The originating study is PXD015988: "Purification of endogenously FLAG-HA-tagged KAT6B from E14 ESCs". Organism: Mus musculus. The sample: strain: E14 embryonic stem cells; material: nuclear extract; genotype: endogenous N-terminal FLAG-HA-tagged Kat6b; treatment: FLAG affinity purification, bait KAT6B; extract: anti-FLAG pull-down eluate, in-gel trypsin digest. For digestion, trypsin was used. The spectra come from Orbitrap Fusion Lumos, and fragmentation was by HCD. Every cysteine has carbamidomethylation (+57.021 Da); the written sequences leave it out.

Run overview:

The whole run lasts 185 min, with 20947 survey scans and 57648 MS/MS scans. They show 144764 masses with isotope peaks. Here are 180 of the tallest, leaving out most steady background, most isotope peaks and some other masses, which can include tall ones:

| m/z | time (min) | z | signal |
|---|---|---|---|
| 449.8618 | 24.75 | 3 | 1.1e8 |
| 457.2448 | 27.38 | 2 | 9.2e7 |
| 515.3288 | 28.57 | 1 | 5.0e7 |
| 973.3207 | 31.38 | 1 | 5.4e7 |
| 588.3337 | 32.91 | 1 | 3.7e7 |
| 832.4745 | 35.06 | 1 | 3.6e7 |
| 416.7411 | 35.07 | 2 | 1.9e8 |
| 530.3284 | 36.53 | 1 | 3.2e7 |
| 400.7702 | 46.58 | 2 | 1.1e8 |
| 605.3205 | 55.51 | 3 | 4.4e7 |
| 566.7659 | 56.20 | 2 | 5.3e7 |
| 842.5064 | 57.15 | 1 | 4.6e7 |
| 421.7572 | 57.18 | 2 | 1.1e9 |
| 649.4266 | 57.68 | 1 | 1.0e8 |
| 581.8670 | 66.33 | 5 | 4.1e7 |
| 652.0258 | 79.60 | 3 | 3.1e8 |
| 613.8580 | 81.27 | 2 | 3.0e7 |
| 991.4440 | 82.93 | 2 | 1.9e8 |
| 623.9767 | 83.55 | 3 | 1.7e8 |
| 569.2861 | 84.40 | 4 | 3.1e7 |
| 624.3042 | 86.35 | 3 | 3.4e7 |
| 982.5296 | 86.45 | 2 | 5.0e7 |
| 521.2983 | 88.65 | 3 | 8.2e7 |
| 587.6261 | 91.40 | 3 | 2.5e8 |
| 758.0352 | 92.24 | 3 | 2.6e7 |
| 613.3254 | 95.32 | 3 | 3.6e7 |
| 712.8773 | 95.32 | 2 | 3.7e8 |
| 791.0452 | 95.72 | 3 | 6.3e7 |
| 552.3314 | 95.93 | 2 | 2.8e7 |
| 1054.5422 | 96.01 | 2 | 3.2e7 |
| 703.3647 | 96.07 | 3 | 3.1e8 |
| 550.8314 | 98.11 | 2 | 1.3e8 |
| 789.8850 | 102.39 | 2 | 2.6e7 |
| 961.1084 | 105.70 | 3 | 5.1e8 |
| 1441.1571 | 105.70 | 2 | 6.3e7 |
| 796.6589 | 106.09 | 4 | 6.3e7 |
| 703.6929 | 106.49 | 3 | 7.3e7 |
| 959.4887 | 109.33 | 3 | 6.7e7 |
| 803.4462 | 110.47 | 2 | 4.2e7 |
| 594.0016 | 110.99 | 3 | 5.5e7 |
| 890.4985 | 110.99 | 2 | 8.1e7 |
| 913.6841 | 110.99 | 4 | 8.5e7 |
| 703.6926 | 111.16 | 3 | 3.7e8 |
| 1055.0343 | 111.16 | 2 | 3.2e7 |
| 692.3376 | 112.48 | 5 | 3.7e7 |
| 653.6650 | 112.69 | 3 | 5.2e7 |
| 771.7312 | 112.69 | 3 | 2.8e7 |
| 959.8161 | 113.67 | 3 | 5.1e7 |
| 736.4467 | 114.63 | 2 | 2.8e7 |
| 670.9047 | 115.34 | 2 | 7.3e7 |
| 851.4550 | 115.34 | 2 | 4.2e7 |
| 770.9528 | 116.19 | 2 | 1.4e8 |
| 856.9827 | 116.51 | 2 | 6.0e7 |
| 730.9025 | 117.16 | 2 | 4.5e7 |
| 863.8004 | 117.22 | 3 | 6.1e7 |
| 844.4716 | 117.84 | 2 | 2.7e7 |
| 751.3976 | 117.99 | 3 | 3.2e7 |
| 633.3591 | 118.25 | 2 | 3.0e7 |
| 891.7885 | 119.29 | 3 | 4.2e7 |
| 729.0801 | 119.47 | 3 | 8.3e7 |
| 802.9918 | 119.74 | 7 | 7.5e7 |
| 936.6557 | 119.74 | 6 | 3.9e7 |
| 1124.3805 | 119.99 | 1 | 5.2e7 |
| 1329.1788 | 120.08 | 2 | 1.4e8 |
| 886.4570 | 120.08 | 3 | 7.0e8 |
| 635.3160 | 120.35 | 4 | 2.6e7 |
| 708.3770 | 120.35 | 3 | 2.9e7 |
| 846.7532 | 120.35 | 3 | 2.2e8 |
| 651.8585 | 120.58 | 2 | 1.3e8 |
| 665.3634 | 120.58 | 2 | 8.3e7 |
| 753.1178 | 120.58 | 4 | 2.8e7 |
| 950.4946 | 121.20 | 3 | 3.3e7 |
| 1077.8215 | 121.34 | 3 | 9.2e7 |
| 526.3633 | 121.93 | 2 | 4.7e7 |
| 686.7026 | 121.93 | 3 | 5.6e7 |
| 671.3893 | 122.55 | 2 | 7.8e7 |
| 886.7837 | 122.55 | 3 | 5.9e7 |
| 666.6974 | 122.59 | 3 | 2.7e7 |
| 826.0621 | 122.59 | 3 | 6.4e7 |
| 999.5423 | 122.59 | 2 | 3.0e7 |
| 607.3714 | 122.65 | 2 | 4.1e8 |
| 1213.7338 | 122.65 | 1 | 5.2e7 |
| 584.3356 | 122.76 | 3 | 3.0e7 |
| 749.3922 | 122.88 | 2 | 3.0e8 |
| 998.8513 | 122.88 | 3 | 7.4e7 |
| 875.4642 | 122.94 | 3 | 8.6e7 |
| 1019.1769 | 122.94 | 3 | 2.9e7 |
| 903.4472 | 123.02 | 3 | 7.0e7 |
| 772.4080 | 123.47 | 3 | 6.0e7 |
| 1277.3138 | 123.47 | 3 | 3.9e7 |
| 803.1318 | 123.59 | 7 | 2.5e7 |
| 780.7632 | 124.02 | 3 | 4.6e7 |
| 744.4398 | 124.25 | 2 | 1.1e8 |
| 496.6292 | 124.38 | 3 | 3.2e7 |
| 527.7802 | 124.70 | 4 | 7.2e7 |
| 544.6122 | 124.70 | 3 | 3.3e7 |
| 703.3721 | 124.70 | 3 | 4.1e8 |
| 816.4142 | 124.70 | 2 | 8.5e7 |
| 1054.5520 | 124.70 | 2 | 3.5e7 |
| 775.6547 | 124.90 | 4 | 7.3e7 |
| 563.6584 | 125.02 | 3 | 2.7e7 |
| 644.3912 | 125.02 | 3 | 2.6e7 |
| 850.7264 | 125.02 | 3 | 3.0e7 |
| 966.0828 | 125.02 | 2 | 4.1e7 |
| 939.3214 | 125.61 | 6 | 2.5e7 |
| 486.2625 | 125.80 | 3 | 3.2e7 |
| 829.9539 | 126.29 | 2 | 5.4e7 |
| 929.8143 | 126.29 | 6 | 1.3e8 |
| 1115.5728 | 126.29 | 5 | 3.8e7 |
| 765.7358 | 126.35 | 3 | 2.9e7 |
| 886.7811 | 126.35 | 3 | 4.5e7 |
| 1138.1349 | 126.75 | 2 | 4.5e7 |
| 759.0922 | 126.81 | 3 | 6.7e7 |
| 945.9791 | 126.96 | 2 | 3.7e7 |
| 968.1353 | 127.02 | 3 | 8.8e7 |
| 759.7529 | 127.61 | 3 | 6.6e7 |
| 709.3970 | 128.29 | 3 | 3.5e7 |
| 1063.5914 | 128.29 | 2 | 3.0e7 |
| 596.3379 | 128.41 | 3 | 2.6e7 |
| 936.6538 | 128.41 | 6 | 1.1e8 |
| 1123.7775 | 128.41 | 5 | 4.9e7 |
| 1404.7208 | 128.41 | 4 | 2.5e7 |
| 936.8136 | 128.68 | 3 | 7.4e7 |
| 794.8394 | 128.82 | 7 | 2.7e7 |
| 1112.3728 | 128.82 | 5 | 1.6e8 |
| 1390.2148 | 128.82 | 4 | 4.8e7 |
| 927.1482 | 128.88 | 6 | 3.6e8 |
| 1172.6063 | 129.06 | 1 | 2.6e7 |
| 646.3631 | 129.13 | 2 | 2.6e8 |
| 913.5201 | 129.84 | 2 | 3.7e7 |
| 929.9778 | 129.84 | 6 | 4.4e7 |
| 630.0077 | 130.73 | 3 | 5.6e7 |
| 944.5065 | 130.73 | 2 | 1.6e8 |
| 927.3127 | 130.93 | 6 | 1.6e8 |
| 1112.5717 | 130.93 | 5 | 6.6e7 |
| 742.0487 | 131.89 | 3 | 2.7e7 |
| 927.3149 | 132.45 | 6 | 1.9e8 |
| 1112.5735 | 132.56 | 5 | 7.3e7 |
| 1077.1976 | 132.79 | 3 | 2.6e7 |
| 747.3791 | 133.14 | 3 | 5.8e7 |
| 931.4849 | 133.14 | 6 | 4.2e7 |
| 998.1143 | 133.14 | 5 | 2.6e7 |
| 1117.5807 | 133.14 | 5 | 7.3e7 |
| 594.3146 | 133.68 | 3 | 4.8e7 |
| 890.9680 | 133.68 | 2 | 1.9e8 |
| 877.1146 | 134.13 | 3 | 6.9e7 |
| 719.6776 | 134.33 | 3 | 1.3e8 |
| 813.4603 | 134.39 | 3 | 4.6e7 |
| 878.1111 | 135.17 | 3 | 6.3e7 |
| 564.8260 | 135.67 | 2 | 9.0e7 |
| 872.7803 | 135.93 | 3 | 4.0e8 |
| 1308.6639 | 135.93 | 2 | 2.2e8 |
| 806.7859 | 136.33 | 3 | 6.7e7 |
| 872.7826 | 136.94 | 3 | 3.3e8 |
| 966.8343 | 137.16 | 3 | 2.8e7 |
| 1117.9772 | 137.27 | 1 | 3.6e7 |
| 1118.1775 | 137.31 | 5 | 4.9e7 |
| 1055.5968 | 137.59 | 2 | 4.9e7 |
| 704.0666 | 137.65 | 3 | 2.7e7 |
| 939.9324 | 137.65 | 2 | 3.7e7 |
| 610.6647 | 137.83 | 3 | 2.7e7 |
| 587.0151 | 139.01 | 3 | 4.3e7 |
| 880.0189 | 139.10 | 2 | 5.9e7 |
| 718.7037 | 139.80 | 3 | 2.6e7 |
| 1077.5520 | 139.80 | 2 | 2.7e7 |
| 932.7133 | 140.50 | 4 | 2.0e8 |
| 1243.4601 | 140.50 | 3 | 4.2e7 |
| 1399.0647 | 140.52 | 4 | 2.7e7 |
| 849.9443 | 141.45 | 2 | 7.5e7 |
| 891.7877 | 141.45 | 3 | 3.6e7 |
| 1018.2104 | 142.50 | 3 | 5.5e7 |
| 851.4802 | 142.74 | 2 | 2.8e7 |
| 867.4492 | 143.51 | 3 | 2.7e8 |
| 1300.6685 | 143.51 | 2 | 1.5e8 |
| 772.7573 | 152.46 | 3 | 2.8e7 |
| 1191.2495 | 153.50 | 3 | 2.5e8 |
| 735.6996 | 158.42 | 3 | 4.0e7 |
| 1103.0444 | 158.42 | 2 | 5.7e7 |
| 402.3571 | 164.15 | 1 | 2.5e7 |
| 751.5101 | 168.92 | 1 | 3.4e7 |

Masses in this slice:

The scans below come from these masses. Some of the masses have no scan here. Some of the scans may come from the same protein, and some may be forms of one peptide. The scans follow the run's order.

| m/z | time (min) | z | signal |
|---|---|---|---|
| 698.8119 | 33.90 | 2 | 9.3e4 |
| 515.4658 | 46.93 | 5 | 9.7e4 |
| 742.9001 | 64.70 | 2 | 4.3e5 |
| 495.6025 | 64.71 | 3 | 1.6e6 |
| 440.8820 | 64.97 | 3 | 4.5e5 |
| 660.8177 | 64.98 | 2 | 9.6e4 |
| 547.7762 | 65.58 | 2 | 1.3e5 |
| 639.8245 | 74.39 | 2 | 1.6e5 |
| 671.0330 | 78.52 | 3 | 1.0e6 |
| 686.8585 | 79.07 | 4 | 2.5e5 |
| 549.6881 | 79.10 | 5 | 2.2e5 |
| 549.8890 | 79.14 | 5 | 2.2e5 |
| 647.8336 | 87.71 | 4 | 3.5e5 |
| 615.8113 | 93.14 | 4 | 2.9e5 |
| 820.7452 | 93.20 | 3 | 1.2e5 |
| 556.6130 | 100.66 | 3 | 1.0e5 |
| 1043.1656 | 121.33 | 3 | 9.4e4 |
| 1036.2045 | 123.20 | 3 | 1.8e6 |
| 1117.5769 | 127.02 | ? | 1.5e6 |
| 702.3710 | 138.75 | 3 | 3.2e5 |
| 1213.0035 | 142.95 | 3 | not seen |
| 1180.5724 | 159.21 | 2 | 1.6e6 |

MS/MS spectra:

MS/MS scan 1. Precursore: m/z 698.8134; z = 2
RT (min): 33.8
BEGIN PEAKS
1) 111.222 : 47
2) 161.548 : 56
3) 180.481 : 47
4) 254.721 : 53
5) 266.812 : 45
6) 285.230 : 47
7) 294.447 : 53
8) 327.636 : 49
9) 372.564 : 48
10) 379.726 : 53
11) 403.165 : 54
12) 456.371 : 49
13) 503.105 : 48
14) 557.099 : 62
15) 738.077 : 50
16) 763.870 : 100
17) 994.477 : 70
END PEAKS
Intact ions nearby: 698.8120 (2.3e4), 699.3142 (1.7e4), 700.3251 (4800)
Suggested sequence: MEAAHFFEGTEK
Posterior probability: 60%
From: S-adenosylmethionine decarboxylase proenzyme 1 (Amd1, P0DMN7) (or a close relative), if the peptide is right
What each peak is:
y8 994.477
b4 403.165

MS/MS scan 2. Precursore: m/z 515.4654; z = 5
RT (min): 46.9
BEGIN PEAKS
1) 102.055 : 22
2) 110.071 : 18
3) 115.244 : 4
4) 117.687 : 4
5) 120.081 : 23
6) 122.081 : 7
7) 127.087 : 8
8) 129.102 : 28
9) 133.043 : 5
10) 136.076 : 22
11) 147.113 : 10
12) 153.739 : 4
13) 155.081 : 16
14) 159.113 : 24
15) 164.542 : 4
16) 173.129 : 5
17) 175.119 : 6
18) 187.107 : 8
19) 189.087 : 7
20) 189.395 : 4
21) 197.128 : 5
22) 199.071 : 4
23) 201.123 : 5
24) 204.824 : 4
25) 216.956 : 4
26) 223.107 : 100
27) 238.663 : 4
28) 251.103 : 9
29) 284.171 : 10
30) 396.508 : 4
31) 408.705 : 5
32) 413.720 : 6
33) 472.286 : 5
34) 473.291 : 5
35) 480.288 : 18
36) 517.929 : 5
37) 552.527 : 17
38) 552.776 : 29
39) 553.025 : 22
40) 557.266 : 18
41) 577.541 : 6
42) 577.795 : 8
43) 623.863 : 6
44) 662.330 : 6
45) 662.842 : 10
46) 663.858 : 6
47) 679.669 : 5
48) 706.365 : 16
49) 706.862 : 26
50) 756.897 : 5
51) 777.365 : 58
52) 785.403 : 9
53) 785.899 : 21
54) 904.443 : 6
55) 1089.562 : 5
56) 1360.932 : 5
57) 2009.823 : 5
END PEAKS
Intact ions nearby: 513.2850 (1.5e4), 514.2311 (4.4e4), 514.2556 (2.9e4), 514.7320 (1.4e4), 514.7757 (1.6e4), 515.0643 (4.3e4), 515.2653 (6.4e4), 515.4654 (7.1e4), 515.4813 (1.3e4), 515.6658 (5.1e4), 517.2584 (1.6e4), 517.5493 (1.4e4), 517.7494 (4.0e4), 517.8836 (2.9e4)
Suggested sequence: KKEDVSESVGTSGQRPVFCPVHK selected as M+2
Posterior probability: 90%
From: E3 ubiquitin-protein ligase TRIM33 (Trim33, Q99PP7)
What each peak is:
y1 147.113
y2 284.171
y4 480.288
y11++ 662.842
y12++ 706.365
y13++ 756.897
y14++ 785.403
b2++ 129.102
b7++ 408.705
b15-H2O++ 785.899
E immonium 102.055
H immonium 110.071
F immonium 120.081
C(cam) immonium 133.043
y12++ M+1 706.862

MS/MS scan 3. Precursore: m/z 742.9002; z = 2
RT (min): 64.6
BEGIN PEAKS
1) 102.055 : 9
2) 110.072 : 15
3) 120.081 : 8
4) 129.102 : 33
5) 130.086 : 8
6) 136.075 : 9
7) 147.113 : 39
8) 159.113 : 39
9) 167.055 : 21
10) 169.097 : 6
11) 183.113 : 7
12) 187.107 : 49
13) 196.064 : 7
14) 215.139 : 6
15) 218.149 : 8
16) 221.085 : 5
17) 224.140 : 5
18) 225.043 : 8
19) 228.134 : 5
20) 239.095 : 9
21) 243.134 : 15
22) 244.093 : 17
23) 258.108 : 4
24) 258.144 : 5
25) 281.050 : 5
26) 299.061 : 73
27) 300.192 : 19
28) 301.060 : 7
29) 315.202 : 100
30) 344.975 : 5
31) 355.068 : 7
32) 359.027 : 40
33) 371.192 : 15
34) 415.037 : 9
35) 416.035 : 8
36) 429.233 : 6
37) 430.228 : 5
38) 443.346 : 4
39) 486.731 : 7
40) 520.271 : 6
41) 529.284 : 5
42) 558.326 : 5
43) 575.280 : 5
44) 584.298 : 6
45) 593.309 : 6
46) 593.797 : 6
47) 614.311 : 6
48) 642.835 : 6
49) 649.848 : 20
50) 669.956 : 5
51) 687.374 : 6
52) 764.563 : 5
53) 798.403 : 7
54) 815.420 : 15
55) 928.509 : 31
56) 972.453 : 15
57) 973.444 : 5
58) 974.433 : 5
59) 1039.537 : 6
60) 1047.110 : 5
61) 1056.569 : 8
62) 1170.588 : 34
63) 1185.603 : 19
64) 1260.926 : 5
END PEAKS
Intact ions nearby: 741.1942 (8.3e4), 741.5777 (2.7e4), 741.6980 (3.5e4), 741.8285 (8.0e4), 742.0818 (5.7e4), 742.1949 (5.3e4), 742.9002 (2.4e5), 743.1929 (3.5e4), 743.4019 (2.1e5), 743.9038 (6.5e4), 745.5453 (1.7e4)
Suggested sequence: SVLEQLQEKDPAK
Posterior probability: 99%
From: Bromodomain-containing protein 1 (Brd1, G5E8P1)
What each peak is:
y1 147.113
y2 218.149
y3 315.202
y4 430.228
y5 558.326
y6 687.374
y7 815.420
y8 928.509
y9 1056.569
y10 1185.603
y10++ 593.309
y11++ 649.848
b2 187.107
b3 300.192
b4 429.233
b10 1170.588
y1-H2O 129.102
y1-NH3 130.086
y7-NH3 798.403
y9-NH3 1039.537
y9-NH3++ 520.271
y10-H2O++ 584.298
b2-H2O 169.097
a2 159.113
int(LE-CO) 215.139
int(LE) 243.134
int(EQ) 258.108
int(EK) 258.144
int(LEQ) 371.192
E immonium 102.055

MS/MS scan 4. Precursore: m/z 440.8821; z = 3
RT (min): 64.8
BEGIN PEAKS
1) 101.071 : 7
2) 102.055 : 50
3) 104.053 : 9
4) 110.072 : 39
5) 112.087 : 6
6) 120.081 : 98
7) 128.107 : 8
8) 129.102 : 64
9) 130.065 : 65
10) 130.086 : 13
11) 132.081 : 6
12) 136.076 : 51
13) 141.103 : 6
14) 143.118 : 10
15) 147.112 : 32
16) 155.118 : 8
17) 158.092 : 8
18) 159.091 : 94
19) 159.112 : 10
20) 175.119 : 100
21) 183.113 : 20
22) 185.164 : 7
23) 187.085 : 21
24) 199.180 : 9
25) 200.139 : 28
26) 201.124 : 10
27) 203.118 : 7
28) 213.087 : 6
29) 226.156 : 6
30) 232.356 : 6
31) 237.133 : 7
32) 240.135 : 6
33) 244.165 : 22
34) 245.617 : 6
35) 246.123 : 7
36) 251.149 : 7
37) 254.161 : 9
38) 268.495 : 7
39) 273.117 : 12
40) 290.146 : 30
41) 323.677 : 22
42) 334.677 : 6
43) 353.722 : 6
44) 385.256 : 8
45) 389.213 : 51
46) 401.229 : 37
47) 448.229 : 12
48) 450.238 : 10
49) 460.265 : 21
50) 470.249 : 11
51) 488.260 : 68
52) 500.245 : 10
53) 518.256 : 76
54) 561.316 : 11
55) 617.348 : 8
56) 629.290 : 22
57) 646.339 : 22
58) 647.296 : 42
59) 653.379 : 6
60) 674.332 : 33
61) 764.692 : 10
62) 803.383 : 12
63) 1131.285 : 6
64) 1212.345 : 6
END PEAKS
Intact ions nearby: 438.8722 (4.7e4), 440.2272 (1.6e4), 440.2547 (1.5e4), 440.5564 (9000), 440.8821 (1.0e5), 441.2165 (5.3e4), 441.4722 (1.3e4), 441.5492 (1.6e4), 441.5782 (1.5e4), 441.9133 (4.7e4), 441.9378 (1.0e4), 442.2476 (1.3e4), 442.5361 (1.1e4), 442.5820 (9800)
Suggested sequence: RPFSWEEVDR
Posterior probability: 99%
From: Bromodomain-containing protein 1 (Brd1, G5E8P1)
What each peak is:
y1 175.119
y2 290.146
y3 389.213
y4 518.256
y5 647.296
b2 254.161
b3 401.229
b4 488.260
b6 803.383
y1-NH3 158.092
y2-NH3 273.117
y4-H2O 500.245
y5-H2O 629.290
b2-NH3 237.133
b4-H2O 470.249
a4 460.265
E immonium 102.055
R-NH3 immonium 112.087
F immonium 120.081
W immonium 159.091

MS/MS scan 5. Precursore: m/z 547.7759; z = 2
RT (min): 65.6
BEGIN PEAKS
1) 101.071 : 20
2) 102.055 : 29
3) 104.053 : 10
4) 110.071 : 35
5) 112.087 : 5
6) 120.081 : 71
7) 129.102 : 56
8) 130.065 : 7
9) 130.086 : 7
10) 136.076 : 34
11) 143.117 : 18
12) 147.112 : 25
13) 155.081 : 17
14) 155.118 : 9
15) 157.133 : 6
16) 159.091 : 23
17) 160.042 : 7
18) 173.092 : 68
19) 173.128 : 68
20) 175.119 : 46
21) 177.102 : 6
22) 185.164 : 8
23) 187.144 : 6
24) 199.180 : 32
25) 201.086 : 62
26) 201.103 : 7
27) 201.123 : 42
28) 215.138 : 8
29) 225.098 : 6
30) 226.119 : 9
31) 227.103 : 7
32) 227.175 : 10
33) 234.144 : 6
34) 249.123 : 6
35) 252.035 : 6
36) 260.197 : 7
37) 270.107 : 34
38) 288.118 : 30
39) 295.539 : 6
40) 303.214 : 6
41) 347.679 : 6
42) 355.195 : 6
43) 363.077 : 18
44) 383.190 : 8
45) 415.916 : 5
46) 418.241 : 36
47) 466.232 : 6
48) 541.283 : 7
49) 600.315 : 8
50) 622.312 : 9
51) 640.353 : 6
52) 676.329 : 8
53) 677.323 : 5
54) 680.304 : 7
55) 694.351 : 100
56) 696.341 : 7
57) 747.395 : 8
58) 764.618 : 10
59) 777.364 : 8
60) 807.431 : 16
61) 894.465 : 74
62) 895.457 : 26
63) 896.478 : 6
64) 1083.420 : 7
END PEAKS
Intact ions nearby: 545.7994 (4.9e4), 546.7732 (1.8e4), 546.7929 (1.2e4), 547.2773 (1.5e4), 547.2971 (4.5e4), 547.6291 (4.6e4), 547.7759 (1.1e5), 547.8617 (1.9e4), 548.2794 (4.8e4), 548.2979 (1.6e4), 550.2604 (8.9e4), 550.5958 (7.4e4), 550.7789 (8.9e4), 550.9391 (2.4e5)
Suggested sequence: AESIFEATAR
Posterior probability: 98%
From: GTP-binding protein 8 (Gtpbp8, Q9CY28)
What each peak is:
y1 175.119
y4 418.241
y6 694.351
y6++ 347.679
y7 807.431
y8 894.465
b2 201.086
b3 288.118
b3-H2O 270.107
b4-H2O 383.190
a2 173.092
int(SI-CO) 173.128
int(SI) 201.123
E immonium 102.055
R-NH3 immonium 112.087
F immonium 120.081

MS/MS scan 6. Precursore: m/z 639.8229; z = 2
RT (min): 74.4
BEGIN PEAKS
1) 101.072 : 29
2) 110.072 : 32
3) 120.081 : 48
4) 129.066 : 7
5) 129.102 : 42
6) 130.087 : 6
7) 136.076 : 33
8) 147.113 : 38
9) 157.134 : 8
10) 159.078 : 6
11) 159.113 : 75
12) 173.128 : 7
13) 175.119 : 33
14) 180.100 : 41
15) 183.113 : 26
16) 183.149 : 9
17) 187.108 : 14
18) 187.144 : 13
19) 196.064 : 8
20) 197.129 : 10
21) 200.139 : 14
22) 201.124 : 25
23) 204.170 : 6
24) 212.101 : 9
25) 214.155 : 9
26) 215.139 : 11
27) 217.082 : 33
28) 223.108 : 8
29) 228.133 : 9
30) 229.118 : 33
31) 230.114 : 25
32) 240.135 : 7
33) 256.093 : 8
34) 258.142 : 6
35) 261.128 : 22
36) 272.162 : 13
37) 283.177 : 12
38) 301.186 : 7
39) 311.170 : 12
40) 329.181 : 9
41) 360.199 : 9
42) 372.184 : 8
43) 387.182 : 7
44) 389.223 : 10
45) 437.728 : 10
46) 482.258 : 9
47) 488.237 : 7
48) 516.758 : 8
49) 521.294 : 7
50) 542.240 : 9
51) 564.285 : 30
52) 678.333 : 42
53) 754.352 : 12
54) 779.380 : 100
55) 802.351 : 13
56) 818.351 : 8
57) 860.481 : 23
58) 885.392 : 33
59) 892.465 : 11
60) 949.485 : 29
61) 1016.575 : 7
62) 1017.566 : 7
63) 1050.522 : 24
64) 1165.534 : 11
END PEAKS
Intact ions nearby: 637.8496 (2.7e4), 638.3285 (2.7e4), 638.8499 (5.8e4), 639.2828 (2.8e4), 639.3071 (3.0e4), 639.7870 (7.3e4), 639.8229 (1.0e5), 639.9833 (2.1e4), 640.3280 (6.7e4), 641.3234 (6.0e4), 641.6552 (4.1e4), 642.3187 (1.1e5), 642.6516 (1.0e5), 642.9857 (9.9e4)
Suggested sequence: LDTGLTNGFGGAR
Posterior probability: 99%
From: Bromodomain-containing protein 1 (Brd1, G5E8P1)
What each peak is:
y1 175.119
y4 360.199
y6 564.285
y7 678.333
y8 779.380
y9 892.465
y10 949.485
y11 1050.522
b2 229.118
b4 387.182
y9-H2O++ 437.728
y11-H2O++ 516.758
b5-H2O 482.258
a2 201.124
int(TGL) 272.162
F immonium 120.081
Likely co-fragmented peptide: AGTVMFEYGM(ox)R, charge 2, m/z 639.29; its peaks: b2 129.066, b3 230.114, b4 329.181, y4 542.240, y6 818.351

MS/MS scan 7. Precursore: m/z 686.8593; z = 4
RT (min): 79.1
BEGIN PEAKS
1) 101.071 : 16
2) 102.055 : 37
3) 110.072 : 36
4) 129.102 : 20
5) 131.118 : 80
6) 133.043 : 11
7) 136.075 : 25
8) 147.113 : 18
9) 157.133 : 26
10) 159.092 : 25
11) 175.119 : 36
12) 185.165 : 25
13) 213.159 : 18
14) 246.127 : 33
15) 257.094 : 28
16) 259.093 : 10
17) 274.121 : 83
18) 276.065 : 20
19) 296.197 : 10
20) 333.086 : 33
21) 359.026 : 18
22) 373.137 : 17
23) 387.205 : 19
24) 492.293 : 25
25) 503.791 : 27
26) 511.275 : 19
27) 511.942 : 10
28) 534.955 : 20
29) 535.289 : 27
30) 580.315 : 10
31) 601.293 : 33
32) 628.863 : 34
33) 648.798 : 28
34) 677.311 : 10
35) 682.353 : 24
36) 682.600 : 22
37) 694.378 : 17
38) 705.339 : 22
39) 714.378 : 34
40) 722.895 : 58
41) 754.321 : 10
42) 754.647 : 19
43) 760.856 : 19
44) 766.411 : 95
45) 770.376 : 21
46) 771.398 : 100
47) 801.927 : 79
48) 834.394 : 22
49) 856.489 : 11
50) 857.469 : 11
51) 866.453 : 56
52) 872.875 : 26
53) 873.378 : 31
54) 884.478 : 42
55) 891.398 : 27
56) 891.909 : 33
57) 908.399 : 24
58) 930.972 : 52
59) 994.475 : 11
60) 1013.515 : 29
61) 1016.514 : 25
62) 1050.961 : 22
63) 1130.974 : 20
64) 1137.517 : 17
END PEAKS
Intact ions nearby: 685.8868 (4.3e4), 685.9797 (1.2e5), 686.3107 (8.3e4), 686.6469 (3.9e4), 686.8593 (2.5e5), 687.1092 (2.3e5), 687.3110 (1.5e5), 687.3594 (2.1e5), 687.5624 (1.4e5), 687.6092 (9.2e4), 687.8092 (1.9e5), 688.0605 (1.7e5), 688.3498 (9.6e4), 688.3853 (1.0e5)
Suggested sequence: REVESIGLEEASGMHLPERPIAAPR
Posterior probability: 99%
From: Bromodomain-containing protein 1 (Brd1, G5E8P1)
What each peak is:
y1 175.119
y9++ 503.791
y11++ 628.863
y12++ 694.378
y13++ 722.895
y14++ 766.411
y14+++ 511.275
y15++ 801.927
y15+++ 534.955
y16++ 866.453
y17++ 930.972
b5 601.293
b6 714.378
b7 771.398
b8 884.478
b9 1013.515
a8 856.489
p-H2O++++ 682.353
p-NH3++++ 682.600
int(EE) 259.093
E immonium 102.055
H immonium 110.072
y15+++ M+1 535.289

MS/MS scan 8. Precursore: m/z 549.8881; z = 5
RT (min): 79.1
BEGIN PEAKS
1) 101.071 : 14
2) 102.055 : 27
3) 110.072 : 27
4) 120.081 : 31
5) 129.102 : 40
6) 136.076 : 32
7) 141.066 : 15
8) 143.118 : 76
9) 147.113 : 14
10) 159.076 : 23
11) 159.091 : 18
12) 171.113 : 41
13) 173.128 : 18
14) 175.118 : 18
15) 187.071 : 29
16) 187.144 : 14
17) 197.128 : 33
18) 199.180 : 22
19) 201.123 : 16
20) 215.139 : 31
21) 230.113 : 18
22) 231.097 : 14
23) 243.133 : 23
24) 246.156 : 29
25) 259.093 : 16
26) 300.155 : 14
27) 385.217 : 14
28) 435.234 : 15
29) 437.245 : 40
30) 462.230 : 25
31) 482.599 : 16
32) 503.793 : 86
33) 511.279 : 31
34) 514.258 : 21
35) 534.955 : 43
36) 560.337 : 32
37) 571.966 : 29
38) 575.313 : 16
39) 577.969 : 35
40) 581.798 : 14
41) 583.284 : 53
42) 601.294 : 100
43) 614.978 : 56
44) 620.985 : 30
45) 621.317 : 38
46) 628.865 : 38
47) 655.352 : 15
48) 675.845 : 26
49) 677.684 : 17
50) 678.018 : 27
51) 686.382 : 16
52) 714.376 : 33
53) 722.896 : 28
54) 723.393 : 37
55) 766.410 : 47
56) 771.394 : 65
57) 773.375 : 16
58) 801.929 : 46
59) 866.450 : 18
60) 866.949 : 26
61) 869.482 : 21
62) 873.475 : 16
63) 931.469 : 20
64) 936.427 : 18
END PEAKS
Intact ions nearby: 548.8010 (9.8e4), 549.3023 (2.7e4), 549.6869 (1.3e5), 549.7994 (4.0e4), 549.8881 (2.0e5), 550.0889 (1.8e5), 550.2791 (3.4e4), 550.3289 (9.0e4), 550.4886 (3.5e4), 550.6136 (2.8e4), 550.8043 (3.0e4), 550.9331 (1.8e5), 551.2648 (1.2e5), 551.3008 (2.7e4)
Suggested sequence: REVESIGLEEASGMHLPERPIAAPR selected as M+1
Posterior probability: 99%
From: Bromodomain-containing protein 1 (Brd1, G5E8P1)
What each peak is:
y1 175.118
y9++ 503.793
y10++ 560.337
y11++ 628.865
y13++ 722.896
y14++ 766.410
y14+++ 511.279
y15++ 801.929
y15+++ 534.955
y16++ 866.450
y16+++ 577.969
y17+++ 620.985
y19+++ 677.684
b3 385.217
b4 514.258
b5 601.294
b6 714.376
b7 771.394
b5-H2O 583.284
a6 686.382
int(AS-H2O) 141.066
int(IG-CO) 143.118
int(AS) 159.076
int(IG) 171.113
int(SI-CO) 173.128
int(SI) 201.123
int(LE-CO) 215.139
int(EE-CO) 231.097
int(LE) 243.133
int(EE) 259.093
int(GLE) 300.155
E immonium 102.055
H immonium 110.072
y17+++ M+1 621.317
y19+++ M+1 678.018
y13++ M+1 723.393
y16++ M+1 866.949

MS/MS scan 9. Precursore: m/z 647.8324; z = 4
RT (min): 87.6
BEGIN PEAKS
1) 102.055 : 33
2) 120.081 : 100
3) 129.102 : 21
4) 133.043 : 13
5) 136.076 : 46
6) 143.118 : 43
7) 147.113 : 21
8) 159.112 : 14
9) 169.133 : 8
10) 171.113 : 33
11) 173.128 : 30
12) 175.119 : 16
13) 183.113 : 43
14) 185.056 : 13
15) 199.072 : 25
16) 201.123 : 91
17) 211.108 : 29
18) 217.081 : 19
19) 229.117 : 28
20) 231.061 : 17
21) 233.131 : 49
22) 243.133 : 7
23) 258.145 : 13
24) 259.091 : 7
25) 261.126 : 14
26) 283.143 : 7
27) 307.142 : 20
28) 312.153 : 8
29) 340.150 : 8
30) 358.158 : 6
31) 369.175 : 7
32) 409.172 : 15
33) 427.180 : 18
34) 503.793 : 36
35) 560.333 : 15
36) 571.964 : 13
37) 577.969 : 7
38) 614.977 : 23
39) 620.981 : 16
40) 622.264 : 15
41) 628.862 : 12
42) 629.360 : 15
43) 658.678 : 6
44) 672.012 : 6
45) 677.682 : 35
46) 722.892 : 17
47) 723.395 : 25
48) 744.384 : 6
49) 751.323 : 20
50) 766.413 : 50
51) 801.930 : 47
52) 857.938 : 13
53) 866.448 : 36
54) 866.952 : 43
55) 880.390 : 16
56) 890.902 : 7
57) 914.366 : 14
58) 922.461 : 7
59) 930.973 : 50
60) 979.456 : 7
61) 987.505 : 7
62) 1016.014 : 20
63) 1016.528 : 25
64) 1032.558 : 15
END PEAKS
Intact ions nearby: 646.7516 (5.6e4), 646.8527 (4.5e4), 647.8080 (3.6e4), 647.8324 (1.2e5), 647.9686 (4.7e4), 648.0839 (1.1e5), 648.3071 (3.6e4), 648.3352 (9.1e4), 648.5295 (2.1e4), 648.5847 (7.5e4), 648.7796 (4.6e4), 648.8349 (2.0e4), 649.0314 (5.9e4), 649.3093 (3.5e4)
Compared with scan 7, this peptide measures about 156.11 Da lighter. The peaks in common include that scan's y1, y9++, y11++, y13++, y14++, y15++, y16++ and y17++.
Suggested sequence: EVESIGLEEASGMHLPERPIAAPR
Posterior probability: 99%
From: Bromodomain-containing protein 1 (Brd1, G5E8P1)
What each peak is:
y1 175.119
y9++ 503.793
y10++ 560.333
y11++ 628.862
y13++ 722.892
y14++ 766.413
y15++ 801.930
y16++ 866.448
y16+++ 577.969
y17++ 930.973
y17+++ 620.981
y18++ 987.505
y18+++ 658.678
y19++ 1016.014
y19+++ 677.682
y21+++ 744.384
b2 229.117
b3 358.158
y16-NH3++ 857.938
y17-NH3++ 922.461
b2-H2O 211.108
b3-H2O 340.150
b4-H2O 427.180
a1 102.055
a2 201.123
int(IG-CO) 143.118
int(IG) 171.113
int(ES-H2O) 199.072
int(ES) 217.081
int(LE) 243.133
int(SIG) 258.145
int(EE) 259.091
y11++ M+1 629.360
y13++ M+1 723.395
y16++ M+1 866.952

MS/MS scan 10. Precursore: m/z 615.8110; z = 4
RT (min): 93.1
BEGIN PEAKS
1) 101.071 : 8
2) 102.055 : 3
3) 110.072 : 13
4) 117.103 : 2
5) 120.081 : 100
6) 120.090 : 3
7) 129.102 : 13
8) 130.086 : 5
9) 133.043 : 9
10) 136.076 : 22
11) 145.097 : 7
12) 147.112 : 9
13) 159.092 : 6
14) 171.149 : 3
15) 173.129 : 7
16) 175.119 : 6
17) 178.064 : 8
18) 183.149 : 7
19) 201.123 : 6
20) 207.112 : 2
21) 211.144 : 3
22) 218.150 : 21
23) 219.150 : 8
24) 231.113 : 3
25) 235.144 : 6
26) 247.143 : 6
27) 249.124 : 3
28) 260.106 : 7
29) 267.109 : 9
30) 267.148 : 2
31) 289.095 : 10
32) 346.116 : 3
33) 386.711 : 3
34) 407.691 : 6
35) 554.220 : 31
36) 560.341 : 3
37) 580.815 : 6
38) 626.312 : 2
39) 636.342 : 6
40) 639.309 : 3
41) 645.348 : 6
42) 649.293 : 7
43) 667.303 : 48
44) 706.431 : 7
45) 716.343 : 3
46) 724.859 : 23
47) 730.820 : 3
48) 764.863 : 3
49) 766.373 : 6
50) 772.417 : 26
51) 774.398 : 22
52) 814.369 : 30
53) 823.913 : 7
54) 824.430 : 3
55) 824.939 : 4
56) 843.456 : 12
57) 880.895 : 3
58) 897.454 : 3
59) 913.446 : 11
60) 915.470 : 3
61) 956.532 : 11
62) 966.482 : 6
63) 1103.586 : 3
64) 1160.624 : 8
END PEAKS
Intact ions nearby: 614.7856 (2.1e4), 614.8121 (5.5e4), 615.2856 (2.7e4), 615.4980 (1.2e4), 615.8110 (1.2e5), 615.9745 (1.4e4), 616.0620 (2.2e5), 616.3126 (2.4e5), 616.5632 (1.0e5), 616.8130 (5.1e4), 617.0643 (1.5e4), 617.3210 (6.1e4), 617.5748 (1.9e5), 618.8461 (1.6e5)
Suggested sequence: HESAEIFVVCQGFLAPDKVDAK
Posterior probability: 99%
From: pre-rRNA 2'-O-ribose RNA methyltransferase FTSJ3 (Ftsj3, Q9DBE9)
What each peak is:
y1 147.112
y2 218.150
y5 560.341
y7 772.417
y7++ 386.711
y8 843.456
y9 956.532
y11 1160.624
y11++ 580.815
y13++ 724.859
y14++ 774.398
y16++ 897.454
y17+++ 636.342
b2 267.109
b5 554.220
b6 667.303
b7 814.369
b7++ 407.691
b8 913.446
y1-H2O 129.102
y1-NH3 130.086
y2-NH3 201.123
y13-NH3++ 716.343
b6-H2O 649.293
a6 639.309
int(FV-CO) 219.150
int(FV) 247.143
int(VC) 260.106
int(CQ) 289.095
int(CQG) 346.116
int(PDKVDA) 626.312
Q immonium 101.071
E immonium 102.055
H immonium 110.072
F immonium 120.081
C(cam) immonium 133.043

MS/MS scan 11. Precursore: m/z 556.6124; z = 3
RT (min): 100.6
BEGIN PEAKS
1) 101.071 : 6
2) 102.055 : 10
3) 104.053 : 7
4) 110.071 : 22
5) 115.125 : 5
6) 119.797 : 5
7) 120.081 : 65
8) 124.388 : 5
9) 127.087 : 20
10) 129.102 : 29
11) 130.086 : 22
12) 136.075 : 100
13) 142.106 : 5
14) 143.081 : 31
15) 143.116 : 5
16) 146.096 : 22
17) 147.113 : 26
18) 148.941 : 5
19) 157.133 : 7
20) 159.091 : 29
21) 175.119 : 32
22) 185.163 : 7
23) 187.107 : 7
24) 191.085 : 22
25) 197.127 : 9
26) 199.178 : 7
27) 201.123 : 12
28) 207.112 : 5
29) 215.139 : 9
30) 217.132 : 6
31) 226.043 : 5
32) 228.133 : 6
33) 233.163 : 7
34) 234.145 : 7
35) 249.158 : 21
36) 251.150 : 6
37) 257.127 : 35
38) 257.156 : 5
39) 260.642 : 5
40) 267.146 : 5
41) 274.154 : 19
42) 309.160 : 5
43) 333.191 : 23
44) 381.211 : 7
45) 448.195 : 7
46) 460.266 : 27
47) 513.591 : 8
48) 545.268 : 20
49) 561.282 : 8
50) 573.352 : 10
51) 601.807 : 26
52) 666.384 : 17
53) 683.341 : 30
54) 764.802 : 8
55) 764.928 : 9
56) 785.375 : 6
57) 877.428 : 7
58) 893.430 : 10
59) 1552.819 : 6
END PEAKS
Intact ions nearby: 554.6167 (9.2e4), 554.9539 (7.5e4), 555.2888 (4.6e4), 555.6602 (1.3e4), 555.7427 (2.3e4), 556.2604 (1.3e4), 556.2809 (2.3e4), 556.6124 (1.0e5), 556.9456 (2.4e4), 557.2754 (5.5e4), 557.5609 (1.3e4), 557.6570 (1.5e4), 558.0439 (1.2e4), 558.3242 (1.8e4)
Suggested sequence: unknown

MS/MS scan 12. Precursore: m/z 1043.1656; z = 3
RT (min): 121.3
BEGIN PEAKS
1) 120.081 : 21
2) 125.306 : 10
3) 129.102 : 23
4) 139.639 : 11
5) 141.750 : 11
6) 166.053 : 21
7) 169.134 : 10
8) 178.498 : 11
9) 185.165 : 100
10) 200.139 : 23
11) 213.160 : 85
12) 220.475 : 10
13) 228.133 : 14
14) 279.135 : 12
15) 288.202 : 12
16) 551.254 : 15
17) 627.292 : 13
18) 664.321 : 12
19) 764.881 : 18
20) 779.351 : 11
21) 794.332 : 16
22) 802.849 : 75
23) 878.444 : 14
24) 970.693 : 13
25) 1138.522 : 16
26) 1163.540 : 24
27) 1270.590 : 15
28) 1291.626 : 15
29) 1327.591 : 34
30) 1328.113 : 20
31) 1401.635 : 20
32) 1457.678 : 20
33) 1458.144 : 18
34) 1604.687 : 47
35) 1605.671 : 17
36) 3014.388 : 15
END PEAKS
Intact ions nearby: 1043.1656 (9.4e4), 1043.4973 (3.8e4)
Suggested sequence: IVLFDTLLEEYSVPNKDNQEESGMEAR selected as M+1
Posterior probability: 55%
From: CAAX prenyl protease 1 homolog (Zmpste24, Q80W54), if the peptide is right
What each peak is:
y14 1604.687
y14++ 802.849
y23++ 1327.591
y25++ 1457.678
b2 213.160
y14-NH3++ 794.332
a2 185.165
F immonium 120.081

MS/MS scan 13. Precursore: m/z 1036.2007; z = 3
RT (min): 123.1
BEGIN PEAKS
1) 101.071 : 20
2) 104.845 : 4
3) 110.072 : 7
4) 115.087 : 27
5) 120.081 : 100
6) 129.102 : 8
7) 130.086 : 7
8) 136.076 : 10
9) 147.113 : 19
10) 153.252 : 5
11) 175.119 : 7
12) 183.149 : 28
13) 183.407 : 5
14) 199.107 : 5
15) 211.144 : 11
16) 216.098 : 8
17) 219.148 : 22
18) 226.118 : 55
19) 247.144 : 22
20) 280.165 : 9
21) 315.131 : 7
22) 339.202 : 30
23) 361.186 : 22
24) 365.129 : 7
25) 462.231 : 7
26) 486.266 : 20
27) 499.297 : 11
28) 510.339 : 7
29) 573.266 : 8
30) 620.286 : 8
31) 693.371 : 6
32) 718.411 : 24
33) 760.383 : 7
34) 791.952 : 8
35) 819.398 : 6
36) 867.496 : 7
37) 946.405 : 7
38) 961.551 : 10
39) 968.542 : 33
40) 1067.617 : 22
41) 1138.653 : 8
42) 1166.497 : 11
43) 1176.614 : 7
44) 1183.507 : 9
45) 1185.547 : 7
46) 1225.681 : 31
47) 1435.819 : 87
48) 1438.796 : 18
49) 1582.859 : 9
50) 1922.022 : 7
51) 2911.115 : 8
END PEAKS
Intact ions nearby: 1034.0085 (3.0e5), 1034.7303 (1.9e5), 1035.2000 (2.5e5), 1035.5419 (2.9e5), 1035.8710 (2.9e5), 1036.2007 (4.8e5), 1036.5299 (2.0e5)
Suggested sequence: FVNTQTQGCFPQ(deam)LFPISAVTNSGVHLLK selected as M+2
Posterior probability: 75%
Close rivals: FVNTQTQGCFPQLFPISAVTNSGVHLLK selected as M+3 - 10%
Deamidation and a 13C precursor both add about 1 Da.
From: GTP-binding protein 8 (Gtpbp8, Q9CY28)
What each peak is (best match):
y1 147.113
y4 510.339
y8 867.496
y9 968.542
y10 1067.617
y11 1138.653
y12 1225.681
y14 1435.819
y14++ 718.411
y15++ 791.952
y18++ 961.551
b2 247.144
b3 361.186
b4 462.231
b7 819.398
b10 1183.507
y1-H2O 129.102
y1-NH3 130.086
b5-NH3 573.266
b10-NH3 1166.497
a2 219.148
int(PI-CO) 183.149
int(PI) 211.144
int(NT) 216.098
int(GCF) 365.129
Q immonium 101.071
H immonium 110.072
F immonium 120.081

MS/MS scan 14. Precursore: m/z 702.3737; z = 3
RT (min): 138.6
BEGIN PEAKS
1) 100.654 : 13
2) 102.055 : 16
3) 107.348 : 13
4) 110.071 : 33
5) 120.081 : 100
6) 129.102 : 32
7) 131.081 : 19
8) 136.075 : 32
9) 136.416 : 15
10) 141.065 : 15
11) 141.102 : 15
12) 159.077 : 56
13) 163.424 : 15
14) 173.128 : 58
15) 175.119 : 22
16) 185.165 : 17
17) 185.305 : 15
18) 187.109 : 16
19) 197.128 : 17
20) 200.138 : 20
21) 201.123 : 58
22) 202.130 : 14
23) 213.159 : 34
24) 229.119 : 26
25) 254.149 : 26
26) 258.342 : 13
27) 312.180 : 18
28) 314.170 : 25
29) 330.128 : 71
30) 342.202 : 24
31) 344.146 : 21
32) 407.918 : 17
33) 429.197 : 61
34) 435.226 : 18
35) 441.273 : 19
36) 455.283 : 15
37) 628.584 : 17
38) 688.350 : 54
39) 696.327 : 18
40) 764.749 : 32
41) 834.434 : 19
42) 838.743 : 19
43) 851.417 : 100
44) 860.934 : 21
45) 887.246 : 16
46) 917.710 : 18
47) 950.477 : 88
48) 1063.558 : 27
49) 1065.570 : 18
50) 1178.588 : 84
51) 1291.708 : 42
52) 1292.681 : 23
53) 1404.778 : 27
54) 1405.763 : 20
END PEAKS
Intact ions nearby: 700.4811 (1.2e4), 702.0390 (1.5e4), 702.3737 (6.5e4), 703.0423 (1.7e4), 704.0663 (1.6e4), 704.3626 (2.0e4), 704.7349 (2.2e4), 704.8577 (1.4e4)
Suggested sequence: ASLDDVVLLDIVYTQFHR selected as M+1
Posterior probability: 99%
From: Centromere protein N (Cenpn, Q9CZW2)
What each peak is:
y1 175.119
y2 312.180
y5 688.350
y6 851.417
y7 950.477
y8 1063.558
y9 1178.588
y11 1404.778
b2 159.077
b2-H2O 141.065
b3-H2O 254.149
a2 131.081
int(SL-CO) 173.128
int(VL-CO) 185.165
int(SL) 201.123
int(VL) 213.159
int(LD) 229.119
int(DVV) 314.170
int(DDV) 330.128
int(LLD) 342.202
int(LDD) 344.146
int(DDVV) 429.197
int(VLLD) 441.273
H immonium 110.071
F immonium 120.081
Y immonium 136.075

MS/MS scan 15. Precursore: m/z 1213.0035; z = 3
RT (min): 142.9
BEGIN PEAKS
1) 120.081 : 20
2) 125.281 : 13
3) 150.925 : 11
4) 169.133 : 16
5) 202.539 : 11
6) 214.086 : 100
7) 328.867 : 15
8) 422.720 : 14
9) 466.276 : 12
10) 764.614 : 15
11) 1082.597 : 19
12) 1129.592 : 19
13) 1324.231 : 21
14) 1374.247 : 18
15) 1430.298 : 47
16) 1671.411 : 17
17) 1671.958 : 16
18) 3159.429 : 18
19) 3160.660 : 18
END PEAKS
Suggested sequence: FM(ox)PVSSLIVGVDLVPIKPLPN(deam)VVTLQEDITTER
Posterior probability: 35%
Close rivals: FM(ox)PVSSLIVGVDLVPIKPLPNVVTLQ(deam)EDITTER - 15%
Too few site-determining ions to place the modification firmly.
From: pre-rRNA 2'-O-ribose RNA methyltransferase FTSJ3 (Ftsj3, Q9DBE9), if the peptide is right
What each peak is (best match):
y19++ 1082.597
y24++ 1324.231
y26++ 1430.298
y31++ 1671.958
F immonium 120.081

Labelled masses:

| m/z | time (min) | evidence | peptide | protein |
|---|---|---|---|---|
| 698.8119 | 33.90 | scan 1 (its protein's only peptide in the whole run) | MEAAHFFEGTEK (uncertain) | Amd1 (or a close relative), if the peptide is right (rests on one peptide) |
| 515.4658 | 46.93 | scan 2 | KKEDVSESVGTSGQRPVFCPVHK selected as M+2 | Trim33 |
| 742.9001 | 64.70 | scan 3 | SVLEQLQEKDPAK | Brd1 |
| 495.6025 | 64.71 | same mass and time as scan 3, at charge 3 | SVLEQLQEKDPAK | Brd1 |
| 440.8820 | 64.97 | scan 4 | RPFSWEEVDR | Brd1 |
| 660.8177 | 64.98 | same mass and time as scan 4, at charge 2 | RPFSWEEVDR | Brd1 |
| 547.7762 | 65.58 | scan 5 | AESIFEATAR | Gtpbp8 |
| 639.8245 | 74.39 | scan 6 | LDTGLTNGFGGAR | Brd1 |
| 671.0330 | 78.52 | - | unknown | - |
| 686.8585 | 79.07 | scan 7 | REVESIGLEEASGMHLPERPIAAPR | Brd1 |
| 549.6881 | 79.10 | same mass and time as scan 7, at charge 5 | REVESIGLEEASGMHLPERPIAAPR | Brd1 |
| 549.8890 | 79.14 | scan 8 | REVESIGLEEASGMHLPERPIAAPR selected as M+1 | Brd1 |
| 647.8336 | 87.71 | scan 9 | EVESIGLEEASGMHLPERPIAAPR | Brd1 |
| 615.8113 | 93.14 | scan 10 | HESAEIFVVCQGFLAPDKVDAK | Ftsj3 |
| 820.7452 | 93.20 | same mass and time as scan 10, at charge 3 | HESAEIFVVCQGFLAPDKVDAK | Ftsj3 |
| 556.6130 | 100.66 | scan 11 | unknown | - |
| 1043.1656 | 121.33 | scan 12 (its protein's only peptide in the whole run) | IVLFDTLLEEYSVPNKDNQEESGMEAR selected as M+1 (uncertain) | Zmpste24, if the peptide is right (rests on one peptide) |
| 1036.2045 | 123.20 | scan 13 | FVNTQTQGCFPQ(deam)LFPISAVTNSGVHLLK selected as M+2 (uncertain) | Gtpbp8 |
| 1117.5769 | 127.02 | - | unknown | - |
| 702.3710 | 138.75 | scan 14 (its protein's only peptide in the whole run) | ASLDDVVLLDIVYTQFHR selected as M+1 | Cenpn (rests on one peptide) |
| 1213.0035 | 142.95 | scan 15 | FM(ox)PVSSLIVGVDLVPIKPLPN(deam)VVTLQEDITTER (only a guess) | Ftsj3, if the peptide is right |
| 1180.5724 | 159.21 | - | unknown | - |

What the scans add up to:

- Scans 3, 4, 6, 7, 8 and 9: 5 peptides of Bromodomain-containing protein 1 (Brd1, G5E8P1). These scans cover residues 573-585, 668-702 and 819-831 of its 1058 residues.
- Scans 5 and 13: 2 peptides of GTP-binding protein 8 (Gtpbp8, Q9CY28). These scans cover residues 82-91 and 247-274 of its 285 residues.